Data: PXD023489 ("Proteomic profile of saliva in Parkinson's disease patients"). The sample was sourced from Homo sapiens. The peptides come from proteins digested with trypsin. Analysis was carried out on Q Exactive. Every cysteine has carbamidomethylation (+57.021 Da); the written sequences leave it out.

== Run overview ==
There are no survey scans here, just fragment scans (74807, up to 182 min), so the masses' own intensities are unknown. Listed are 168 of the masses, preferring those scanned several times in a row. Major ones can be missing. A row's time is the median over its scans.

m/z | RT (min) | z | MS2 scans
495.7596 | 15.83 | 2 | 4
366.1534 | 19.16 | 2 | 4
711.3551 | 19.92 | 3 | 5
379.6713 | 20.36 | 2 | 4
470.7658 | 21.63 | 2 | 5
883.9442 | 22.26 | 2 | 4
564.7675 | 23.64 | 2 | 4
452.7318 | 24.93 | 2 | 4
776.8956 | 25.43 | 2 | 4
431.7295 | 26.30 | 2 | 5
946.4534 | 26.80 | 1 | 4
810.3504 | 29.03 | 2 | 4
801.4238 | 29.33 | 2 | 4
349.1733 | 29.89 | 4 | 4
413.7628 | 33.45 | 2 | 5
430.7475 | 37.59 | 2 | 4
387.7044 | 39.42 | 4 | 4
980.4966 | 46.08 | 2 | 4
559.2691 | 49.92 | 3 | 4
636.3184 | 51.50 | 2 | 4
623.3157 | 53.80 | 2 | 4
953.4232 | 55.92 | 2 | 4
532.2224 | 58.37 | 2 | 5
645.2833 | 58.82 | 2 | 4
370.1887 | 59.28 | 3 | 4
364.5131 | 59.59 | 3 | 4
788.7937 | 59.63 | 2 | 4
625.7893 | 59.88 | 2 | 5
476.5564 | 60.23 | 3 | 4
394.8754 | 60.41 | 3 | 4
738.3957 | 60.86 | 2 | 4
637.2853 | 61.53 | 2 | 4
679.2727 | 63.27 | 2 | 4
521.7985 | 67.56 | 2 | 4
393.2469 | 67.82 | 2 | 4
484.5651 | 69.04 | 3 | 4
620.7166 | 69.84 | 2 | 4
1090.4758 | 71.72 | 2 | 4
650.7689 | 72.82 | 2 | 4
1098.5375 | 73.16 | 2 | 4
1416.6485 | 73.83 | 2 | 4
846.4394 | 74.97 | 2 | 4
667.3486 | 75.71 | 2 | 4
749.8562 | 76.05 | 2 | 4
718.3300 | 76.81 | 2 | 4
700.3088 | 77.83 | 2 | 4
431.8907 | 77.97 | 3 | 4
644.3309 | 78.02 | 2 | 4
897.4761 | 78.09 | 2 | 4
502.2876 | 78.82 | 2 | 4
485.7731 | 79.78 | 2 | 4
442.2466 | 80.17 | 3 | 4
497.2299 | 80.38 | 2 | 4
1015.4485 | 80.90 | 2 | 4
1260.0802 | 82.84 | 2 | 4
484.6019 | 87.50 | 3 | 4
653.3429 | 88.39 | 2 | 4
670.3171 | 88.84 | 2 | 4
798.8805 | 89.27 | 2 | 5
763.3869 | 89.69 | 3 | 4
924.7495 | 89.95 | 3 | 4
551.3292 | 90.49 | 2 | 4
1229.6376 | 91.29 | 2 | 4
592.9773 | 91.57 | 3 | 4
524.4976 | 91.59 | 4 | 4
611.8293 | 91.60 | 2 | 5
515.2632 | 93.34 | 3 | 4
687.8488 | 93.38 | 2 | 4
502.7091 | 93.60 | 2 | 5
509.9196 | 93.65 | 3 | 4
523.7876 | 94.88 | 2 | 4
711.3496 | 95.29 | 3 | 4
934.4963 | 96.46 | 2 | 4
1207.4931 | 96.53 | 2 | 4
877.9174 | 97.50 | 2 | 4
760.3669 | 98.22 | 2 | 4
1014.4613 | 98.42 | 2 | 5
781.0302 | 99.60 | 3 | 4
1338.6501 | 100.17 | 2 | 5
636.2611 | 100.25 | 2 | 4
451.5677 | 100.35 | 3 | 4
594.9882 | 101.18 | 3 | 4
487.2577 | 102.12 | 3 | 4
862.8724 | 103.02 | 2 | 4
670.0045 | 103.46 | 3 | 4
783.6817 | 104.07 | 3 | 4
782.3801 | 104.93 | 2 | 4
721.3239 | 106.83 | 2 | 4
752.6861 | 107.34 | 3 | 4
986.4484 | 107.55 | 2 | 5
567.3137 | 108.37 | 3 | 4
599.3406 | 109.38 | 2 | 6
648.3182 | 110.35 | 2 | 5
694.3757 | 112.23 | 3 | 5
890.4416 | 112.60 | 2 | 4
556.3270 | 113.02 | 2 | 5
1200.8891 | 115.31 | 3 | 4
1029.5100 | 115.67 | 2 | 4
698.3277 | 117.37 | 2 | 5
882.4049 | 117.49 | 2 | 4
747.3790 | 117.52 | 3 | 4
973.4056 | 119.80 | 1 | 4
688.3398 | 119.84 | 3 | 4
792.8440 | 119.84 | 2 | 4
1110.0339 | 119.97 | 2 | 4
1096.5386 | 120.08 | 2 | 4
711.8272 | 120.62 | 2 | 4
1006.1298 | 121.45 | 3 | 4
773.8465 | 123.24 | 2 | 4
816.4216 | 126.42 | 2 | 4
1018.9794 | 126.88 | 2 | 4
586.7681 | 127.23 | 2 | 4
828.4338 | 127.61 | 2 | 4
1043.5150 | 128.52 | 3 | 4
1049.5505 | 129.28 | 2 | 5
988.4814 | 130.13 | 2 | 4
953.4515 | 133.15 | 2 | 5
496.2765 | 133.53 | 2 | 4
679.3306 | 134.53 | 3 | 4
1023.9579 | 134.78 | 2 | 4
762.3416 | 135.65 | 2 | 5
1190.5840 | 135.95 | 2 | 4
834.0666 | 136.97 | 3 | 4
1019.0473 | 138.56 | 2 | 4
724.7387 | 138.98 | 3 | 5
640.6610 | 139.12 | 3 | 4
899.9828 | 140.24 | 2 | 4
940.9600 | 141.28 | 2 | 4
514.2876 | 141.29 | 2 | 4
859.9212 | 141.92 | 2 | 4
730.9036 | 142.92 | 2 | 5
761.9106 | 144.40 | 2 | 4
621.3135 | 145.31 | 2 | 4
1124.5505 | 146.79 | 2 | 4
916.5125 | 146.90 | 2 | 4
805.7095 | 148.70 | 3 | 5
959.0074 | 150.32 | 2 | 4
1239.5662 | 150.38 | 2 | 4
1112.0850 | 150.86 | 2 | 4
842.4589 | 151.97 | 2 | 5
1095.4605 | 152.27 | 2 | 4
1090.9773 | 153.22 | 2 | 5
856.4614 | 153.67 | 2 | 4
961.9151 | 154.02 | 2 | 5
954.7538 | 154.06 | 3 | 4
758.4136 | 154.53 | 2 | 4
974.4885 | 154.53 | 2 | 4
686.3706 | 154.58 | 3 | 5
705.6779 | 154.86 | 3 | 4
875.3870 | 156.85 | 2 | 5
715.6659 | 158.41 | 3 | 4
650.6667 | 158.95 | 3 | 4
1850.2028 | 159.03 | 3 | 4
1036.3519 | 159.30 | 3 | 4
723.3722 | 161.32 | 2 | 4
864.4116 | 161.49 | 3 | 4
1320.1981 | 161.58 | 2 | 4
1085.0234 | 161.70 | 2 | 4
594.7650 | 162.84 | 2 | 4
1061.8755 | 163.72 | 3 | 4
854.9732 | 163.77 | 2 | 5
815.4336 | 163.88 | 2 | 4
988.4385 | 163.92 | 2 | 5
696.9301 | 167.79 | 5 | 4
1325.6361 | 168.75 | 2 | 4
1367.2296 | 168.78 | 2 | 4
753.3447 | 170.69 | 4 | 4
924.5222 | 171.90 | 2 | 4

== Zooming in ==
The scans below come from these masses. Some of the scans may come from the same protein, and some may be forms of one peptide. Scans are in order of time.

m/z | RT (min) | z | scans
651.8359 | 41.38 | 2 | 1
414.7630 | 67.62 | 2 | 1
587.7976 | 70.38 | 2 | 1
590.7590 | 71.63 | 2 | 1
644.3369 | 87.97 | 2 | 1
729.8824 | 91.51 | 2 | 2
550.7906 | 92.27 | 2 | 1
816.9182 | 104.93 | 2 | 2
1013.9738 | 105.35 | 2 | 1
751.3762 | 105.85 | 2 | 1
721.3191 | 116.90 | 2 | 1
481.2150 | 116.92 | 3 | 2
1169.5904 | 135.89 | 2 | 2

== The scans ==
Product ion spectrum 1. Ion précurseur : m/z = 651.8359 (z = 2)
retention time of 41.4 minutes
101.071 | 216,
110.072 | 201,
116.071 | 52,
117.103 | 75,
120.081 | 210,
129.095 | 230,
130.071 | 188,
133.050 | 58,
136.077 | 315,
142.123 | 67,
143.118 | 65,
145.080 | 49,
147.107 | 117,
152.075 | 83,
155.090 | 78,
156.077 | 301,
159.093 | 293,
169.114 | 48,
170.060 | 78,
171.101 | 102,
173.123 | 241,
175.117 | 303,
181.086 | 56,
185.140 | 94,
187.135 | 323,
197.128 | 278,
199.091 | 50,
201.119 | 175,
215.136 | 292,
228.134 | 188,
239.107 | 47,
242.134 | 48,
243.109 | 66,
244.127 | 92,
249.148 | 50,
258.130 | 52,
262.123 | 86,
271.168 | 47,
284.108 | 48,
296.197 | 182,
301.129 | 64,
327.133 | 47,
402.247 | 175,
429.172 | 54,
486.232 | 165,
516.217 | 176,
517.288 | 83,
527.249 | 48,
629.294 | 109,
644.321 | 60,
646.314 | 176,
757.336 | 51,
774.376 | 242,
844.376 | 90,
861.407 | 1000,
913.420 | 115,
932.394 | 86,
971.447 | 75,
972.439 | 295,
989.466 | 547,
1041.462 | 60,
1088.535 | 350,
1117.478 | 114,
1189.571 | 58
Possible sequences: {"LTVQSQEDNLR": "almost certain"}
Interpreted peaks:
175.117	y1
402.247	y3
646.314	y5
774.376	y6
861.407	y7
989.466	y8
1088.535	y9
1189.571	y10
215.136	b2
629.294	y5-NH3
844.376	y7-NH3
971.447	y8-H2O
972.439	y8-NH3
486.232	y8-H2O++
197.128	b2-H2O
296.197	b3-H2O
228.134	VQ internal
101.071	imm(Q)

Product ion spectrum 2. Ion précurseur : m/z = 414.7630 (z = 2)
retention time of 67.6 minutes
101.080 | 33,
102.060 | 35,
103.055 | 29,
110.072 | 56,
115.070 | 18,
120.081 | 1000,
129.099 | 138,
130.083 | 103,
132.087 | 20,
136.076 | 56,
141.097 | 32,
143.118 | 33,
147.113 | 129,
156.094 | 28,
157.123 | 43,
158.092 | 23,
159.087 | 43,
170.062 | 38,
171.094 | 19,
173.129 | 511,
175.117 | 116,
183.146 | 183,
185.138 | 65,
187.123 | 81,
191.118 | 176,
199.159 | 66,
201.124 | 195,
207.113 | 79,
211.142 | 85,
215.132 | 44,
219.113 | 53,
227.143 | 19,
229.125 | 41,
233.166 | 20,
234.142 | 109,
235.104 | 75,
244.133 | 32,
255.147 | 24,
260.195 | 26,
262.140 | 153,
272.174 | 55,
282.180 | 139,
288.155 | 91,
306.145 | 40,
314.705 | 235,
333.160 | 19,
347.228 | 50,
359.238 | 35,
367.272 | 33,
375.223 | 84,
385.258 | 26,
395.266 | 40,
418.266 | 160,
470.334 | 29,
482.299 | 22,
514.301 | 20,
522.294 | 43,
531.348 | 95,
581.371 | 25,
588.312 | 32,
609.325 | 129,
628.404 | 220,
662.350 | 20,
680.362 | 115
Possible sequences: {"SLPIALSK": "almost certain"}
Interpreted peaks:
147.113	y1
234.142	y2
347.228	y3
418.266	y4
531.348	y5
628.404	y6
314.705	y6++
201.124	b2
482.299	b5
173.129	a2
282.180	PIA internal
395.266	LPIA internal

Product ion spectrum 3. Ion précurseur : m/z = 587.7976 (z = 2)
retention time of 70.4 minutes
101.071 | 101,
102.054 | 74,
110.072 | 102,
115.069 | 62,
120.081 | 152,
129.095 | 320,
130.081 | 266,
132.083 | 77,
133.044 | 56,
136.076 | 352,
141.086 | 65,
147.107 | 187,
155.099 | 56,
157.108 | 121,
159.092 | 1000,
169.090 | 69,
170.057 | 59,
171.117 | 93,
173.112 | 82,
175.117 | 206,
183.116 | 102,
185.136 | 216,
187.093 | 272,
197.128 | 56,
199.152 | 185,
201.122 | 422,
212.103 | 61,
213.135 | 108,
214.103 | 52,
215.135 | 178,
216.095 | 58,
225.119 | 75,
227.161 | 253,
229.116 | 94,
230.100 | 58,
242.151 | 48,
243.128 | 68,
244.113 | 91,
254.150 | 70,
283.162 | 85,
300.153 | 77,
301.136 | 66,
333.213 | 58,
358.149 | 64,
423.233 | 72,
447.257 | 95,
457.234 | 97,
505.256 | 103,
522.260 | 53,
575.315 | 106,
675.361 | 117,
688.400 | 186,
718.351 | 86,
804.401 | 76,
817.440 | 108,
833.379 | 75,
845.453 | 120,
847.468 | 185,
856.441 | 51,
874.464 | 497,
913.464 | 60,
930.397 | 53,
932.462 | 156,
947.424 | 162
Possible sequences: {"GGWGELQNSVK": "almost certain"}
Interpreted peaks:
333.213	y3
447.257	y4
575.315	y5
688.400	y6
817.440	y7
874.464	y8
358.149	b4
522.260	y9-NH3++
101.071	imm(Q)
102.054	imm(E)
159.092	imm(W)

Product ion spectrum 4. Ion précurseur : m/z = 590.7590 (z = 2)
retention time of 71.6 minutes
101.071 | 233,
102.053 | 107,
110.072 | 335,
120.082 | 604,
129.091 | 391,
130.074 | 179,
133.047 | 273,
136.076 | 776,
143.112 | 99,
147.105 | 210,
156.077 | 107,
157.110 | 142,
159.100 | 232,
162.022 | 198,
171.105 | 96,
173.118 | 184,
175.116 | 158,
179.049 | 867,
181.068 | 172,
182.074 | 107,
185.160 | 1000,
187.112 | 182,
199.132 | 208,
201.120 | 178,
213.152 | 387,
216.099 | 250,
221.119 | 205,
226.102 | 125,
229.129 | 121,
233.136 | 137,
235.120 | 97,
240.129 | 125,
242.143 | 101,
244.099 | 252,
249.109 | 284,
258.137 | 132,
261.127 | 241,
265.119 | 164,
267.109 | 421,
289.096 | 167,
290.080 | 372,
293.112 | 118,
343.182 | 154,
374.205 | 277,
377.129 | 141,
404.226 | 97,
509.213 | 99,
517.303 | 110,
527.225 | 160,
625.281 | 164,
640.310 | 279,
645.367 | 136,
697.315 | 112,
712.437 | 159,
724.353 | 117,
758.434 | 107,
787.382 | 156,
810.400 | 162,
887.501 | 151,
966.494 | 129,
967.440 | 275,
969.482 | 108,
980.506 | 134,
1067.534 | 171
Possible sequences: {"EHPYLFSQC": "almost certain"}
Interpreted peaks:
179.049	y1
267.109	b2
527.225	b4
640.310	b5
787.382	b6
289.096	y2-H2O
290.080	y2-NH3
509.213	b4-H2O
374.205	PYL internal
101.071	imm(Q)
110.072	imm(H)
120.082	imm(F)
136.076	imm(Y)

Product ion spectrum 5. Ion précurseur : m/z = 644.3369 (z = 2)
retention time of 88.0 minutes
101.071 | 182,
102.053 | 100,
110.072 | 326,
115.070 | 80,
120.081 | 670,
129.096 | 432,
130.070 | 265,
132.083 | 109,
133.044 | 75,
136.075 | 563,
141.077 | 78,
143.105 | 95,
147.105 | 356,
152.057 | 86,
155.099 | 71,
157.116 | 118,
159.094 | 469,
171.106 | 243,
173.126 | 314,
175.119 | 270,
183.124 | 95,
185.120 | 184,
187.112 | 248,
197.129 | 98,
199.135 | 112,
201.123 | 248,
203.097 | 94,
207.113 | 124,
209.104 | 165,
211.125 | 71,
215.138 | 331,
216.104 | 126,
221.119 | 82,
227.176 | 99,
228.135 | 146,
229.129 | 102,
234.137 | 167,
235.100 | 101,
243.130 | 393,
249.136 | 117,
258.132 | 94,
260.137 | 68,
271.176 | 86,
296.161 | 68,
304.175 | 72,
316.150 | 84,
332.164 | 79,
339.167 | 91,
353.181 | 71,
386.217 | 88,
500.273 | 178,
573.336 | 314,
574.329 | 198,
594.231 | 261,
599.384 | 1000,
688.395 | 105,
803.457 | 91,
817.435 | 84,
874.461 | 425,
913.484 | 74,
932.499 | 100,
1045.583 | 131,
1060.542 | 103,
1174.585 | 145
Relative to scan 3, the neutral mass is about 113.08 Da heavier. The peaks in common include that scan's y6, y7 and y8.
Possible sequences: {"LGGWGELQNSVK": "more likely than not"}
Interpreted peaks:
688.395	y6
817.435	y7
874.461	y8
1060.542	y9
1174.585	y11
228.135	b3
101.071	imm(Q)
102.053	imm(E)
159.094	imm(W)

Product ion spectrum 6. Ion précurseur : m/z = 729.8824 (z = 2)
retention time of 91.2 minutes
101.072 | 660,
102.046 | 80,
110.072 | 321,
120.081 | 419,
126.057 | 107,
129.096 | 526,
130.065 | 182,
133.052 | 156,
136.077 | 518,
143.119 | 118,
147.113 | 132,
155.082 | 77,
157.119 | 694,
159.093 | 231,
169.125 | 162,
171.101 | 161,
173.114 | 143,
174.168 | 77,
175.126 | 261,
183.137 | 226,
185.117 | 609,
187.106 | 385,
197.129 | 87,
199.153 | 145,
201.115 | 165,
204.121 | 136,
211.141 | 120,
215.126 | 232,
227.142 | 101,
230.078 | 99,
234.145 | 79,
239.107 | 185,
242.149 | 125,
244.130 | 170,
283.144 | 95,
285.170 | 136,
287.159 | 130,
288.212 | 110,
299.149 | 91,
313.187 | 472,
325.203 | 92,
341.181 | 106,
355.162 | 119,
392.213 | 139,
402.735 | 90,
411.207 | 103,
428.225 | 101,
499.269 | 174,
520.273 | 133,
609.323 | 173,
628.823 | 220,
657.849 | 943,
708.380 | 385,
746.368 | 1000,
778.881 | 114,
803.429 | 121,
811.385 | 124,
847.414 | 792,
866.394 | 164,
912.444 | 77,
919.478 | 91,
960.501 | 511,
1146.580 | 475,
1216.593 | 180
Possible sequences: {"ALQWLTPEQTSGK": "almost certain"}
Interpreted peaks:
147.113	y1
392.213	y4
520.273	y5
746.368	y7
847.414	y8
960.501	y9
1146.580	y10
313.187	b3
499.269	b4
187.106	y2-NH3
628.823	y11-H2O++
355.162	PEQ internal
101.072	imm(Q)
159.093	imm(W)

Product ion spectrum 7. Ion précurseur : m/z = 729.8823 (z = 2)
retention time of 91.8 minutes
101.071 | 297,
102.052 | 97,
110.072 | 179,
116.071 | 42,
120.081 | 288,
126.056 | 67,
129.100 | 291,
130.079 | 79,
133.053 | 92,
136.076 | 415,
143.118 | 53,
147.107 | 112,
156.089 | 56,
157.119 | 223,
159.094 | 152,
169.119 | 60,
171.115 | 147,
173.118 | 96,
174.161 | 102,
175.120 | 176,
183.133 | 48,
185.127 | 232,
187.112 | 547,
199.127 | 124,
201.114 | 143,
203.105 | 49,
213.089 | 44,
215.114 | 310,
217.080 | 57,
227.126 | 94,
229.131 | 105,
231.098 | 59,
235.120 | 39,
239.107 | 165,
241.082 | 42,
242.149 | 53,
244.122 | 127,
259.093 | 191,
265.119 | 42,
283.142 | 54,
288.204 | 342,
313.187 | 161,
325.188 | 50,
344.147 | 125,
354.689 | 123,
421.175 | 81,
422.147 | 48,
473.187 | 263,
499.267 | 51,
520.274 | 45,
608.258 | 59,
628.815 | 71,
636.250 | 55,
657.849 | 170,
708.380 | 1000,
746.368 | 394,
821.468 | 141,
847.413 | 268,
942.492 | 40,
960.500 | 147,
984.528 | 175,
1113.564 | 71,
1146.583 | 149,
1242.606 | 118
The same precursor as scan 6. Recurring here: that scan's b3, b4, y5, y7, y8, y9 and y10.
Possible sequences: {"ALQWLTPEQTSGK": "almost certain"}
Interpreted peaks:
520.274	y5
746.368	y7
847.413	y8
960.500	y9
1146.583	y10
185.127	b2
313.187	b3
499.267	b4
942.492	y9-H2O
628.815	y11-H2O++
101.071	imm(Q)
159.094	imm(W)

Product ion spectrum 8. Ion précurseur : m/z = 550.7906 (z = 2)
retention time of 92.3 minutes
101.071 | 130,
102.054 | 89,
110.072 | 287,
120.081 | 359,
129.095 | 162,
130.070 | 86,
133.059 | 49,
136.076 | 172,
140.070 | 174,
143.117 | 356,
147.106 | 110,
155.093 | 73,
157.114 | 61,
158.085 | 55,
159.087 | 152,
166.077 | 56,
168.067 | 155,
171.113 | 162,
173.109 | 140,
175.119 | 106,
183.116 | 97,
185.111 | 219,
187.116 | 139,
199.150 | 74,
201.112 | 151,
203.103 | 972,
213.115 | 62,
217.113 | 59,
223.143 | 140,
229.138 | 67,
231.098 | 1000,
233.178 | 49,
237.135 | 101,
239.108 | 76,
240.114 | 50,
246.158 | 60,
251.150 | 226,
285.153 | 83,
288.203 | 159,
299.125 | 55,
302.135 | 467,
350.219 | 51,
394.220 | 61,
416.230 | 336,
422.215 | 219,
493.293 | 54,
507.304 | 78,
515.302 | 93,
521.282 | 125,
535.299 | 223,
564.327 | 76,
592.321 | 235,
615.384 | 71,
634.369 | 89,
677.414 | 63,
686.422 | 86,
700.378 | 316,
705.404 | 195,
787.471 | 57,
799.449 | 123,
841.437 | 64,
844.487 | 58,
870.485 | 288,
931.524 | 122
Possible sequences: {"TEAYKVFSR": "highly likely"}
Interpreted peaks:
175.119	y1
799.449	y6
870.485	y7
231.098	b2
302.135	b3
203.103	a2
102.054	imm(E)
120.081	imm(F)
136.076	imm(Y)
Apparently also in the isolation window: GLSGTAVLDLR (2+, m/z 551.32): b2 171.113, y2 288.203, y5 615.384, y6 686.422, y7 787.471, y8 844.487, y9 931.524

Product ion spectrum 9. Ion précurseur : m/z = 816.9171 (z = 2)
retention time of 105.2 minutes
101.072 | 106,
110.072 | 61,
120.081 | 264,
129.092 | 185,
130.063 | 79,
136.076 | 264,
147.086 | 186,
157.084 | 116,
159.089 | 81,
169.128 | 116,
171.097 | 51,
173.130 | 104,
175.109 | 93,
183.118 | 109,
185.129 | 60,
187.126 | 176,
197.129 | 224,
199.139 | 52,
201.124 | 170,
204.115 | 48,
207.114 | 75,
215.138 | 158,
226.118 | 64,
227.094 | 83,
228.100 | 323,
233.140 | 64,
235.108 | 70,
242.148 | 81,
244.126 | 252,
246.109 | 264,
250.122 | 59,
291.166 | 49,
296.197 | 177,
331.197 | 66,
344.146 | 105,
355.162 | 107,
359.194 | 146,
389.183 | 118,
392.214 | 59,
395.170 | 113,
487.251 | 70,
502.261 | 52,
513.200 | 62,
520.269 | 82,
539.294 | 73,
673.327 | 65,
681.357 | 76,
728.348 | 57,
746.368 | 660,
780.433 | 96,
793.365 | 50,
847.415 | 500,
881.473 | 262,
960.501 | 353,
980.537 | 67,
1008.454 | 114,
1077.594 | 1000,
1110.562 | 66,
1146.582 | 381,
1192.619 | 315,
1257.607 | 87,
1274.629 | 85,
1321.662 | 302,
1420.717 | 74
Relative to scan 6, the neutral mass is about 174.07 Da heavier. The peaks in common include scan 6's y4, y5, y7, y8, y9 and y10. Moved by the same mass: that scan's b3 to 487.251 (b5 here), b4 to 673.327 (b6 here).
Possible sequences: {"SSALQWLTPEQTSGK": "almost certain"}
Interpreted peaks:
291.166	y3
392.214	y4
520.269	y5
746.368	y7
847.415	y8
960.501	y9
1146.582	y10
1274.629	y11
246.109	b3
359.194	b4
487.251	b5
673.327	b6
502.261	y5-H2O
728.348	y7-H2O
1257.607	y11-NH3
228.100	b3-H2O
331.197	a4
355.162	PEQ internal
101.072	imm(Q)

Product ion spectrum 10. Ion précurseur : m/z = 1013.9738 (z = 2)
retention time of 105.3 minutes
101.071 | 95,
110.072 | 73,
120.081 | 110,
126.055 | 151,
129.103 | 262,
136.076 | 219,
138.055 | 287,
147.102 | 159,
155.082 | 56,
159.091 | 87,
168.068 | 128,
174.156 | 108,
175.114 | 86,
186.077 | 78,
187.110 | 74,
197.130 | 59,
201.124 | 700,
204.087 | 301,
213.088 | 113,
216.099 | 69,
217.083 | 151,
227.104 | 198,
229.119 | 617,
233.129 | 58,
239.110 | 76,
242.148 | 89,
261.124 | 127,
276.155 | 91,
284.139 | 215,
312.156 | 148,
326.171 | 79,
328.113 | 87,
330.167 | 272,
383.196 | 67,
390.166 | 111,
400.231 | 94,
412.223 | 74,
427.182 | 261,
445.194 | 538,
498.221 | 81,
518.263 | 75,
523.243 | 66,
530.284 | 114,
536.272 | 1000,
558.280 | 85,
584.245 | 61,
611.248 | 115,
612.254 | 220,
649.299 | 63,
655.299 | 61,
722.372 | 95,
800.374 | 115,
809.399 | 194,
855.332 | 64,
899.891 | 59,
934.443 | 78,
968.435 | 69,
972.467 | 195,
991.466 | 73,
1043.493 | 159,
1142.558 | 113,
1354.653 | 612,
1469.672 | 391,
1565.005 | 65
Possible sequences: {"DLTDIDPDVAYSSVPYEK": "almost certain"}
Interpreted peaks:
276.155	y2
536.272	y4
722.372	y6
809.399	y7
972.467	y8
1043.493	y9
1142.558	y10
1354.653	y12
1469.672	y13
229.119	b2
330.167	b3
445.194	b4
558.280	b5
129.103	y1-H2O
518.263	y4-H2O
312.156	b3-H2O
427.182	b4-H2O
655.299	b6-H2O
201.124	a2
530.284	a5
197.130	VP internal
213.088	DP internal
217.083	TD internal
233.129	PY-CO internal
261.124	PY internal
326.171	IDP internal
328.113	DPD internal
383.196	PDVA internal
390.166	PYE internal
136.076	imm(Y)

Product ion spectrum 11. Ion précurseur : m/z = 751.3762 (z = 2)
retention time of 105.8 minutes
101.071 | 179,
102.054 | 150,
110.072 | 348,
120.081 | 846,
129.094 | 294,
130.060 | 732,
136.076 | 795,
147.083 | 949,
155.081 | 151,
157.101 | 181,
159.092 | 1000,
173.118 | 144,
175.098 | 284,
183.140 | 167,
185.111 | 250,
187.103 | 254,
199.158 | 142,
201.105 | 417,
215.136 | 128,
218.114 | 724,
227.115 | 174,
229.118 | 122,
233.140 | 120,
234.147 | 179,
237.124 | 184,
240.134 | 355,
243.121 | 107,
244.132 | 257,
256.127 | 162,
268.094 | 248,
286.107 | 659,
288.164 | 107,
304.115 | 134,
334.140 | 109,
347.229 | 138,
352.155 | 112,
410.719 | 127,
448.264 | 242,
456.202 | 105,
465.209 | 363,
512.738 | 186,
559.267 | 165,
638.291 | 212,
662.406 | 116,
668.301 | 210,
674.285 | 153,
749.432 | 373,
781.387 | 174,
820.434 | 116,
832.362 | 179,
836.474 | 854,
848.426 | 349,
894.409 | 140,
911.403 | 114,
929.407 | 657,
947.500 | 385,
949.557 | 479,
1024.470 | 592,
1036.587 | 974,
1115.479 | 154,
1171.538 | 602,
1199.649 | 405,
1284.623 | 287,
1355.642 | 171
Possible sequences: {"DLSSHQLNEFLAQ": "highly likely"}
Interpreted peaks:
218.114	y2
229.118	b2
668.301	b6
781.387	b7
1024.470	b9
512.738	b9++
1171.538	b10
1284.623	b11
101.071	imm(Q)
102.054	imm(E)
110.072	imm(H)
120.081	imm(F)

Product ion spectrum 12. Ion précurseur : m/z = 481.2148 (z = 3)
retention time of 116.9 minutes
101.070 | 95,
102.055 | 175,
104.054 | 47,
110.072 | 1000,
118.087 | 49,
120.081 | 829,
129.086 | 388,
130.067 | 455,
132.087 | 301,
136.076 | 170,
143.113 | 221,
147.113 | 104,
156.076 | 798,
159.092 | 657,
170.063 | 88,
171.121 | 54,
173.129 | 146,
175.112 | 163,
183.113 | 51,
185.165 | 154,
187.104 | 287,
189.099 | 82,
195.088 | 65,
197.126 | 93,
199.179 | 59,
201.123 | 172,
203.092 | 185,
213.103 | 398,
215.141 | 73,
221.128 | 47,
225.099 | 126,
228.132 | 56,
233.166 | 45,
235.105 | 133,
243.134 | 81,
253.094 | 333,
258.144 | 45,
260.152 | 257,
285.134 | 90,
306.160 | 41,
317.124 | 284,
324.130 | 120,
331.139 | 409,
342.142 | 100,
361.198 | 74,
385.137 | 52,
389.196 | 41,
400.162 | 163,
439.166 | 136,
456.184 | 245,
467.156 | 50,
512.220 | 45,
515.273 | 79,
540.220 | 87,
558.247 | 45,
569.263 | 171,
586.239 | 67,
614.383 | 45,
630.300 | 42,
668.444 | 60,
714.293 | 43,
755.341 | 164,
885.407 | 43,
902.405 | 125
Possible sequences: {"TWDHFWLNEGH": "almost certain"}
Interpreted peaks:
156.076	y1
342.142	y3
456.184	y4
569.263	y5
285.134	y5++
755.341	y6
902.405	y7
540.220	b4
195.088	y2-H2O
324.130	y3-H2O
439.166	y4-NH3
512.220	a4
400.162	DHF internal
586.239	WDHF internal
102.055	imm(E)
110.072	imm(H)
120.081	imm(F)
159.092	imm(W)

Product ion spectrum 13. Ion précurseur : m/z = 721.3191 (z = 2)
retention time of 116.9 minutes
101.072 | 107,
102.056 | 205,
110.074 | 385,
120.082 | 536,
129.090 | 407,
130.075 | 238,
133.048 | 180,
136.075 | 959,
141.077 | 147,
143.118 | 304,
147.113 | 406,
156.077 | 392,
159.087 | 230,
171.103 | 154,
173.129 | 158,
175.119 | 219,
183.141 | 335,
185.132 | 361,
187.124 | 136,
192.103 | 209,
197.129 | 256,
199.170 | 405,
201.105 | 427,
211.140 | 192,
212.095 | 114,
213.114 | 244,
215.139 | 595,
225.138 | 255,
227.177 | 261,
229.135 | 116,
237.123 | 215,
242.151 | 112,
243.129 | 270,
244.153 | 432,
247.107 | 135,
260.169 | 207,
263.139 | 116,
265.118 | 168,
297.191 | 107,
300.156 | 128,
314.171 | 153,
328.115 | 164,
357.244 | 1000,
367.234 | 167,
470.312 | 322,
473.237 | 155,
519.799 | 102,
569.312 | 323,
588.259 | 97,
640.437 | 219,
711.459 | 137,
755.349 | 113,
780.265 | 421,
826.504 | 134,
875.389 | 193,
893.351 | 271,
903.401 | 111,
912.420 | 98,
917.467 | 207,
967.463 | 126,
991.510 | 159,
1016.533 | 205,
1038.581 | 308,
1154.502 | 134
Possible sequences: {"TWDHFWLNEGH": "less likely"}
Interpreted peaks:
156.077	y1
755.349	y6
1154.502	y9
102.056	imm(E)
120.082	imm(F)

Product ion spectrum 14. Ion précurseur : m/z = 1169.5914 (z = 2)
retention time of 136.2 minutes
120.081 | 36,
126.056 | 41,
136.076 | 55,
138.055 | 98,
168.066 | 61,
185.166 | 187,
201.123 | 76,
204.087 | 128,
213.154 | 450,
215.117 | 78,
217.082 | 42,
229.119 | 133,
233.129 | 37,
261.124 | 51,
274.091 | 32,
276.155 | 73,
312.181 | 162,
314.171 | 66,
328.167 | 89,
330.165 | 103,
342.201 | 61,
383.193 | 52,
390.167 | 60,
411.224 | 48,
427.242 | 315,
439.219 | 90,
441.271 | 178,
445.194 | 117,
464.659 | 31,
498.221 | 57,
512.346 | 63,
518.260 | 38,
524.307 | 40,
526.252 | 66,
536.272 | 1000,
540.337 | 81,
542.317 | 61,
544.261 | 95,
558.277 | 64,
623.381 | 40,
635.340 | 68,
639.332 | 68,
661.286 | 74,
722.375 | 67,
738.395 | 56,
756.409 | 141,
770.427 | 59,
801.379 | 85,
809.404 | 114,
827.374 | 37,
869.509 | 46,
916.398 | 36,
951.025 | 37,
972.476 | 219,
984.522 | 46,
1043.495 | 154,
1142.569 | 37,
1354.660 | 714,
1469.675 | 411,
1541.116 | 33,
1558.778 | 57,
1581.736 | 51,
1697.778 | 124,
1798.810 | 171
Compared with scan 10, the neutral mass is about 311.24 Da heavier. The peaks in common include scan 10's y4, y6, y7, y8, y9, y10, y12 and y13. Moved by the same mass: that scan's b5 to 869.509 (b8 here).
Possible sequences: {"LVVDLTDIDPDVAYSSVPYEK": "almost certain"}
Interpreted peaks:
276.155	y2
439.219	y3
536.272	y4
635.340	y5
722.375	y6
809.404	y7
972.476	y8
1043.495	y9
1142.569	y10
1354.660	y12
1469.675	y13
1697.778	y15
1798.810	y16
540.337	b5
756.409	b7
869.509	b8
984.522	b9
518.260	y4-H2O
623.381	b6-H2O
738.395	b7-H2O
185.166	a2
512.346	a5
201.123	DL-CO internal
217.082	TD internal
229.119	DL internal
233.129	PY-CO internal
261.124	PY internal
314.171	VVD internal
330.165	DLT internal
383.193	PDVA internal
390.167	PYE internal
445.194	DLTD internal
136.076	imm(Y)

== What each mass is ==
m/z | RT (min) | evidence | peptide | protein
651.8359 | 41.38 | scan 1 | LTVQSQEDNLR | LTA4H
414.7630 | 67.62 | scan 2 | SLPIALSK | LTA4H
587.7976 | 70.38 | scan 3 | GGWGELQNSVK | LTA4H
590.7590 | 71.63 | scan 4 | EHPYLFSQC | LTA4H
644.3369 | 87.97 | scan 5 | LGGWGELQNSVK (uncertain) | LTA4H, if the peptide is right
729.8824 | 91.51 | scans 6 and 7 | ALQWLTPEQTSGK | LTA4H
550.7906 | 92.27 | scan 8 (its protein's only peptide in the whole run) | TEAYKVFSR | HMG20A (rests on one peptide)
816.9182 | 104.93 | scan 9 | SSALQWLTPEQTSGK | LTA4H
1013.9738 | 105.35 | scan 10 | DLTDIDPDVAYSSVPYEK | LTA4H
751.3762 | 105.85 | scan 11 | DLSSHQLNEFLAQ | LTA4H
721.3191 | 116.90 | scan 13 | TWDHFWLNEGH (only a guess) | LTA4H, if the peptide is right
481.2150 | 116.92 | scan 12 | TWDHFWLNEGH | LTA4H
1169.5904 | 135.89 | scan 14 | LVVDLTDIDPDVAYSSVPYEK | LTA4H

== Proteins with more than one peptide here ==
- Scans 1, 2, 3, 4, 6, 7, 9, 10, 11, 12 and 14: 10 peptides of Leukotriene A-4 hydrolase (LTA4H, P09960). These scans cover residues 41-51, 90-97, 113-136, 311-321, 345-355, 366-386 and 494-506 of its 611 residues. Scans 5 and 13 may belong here too.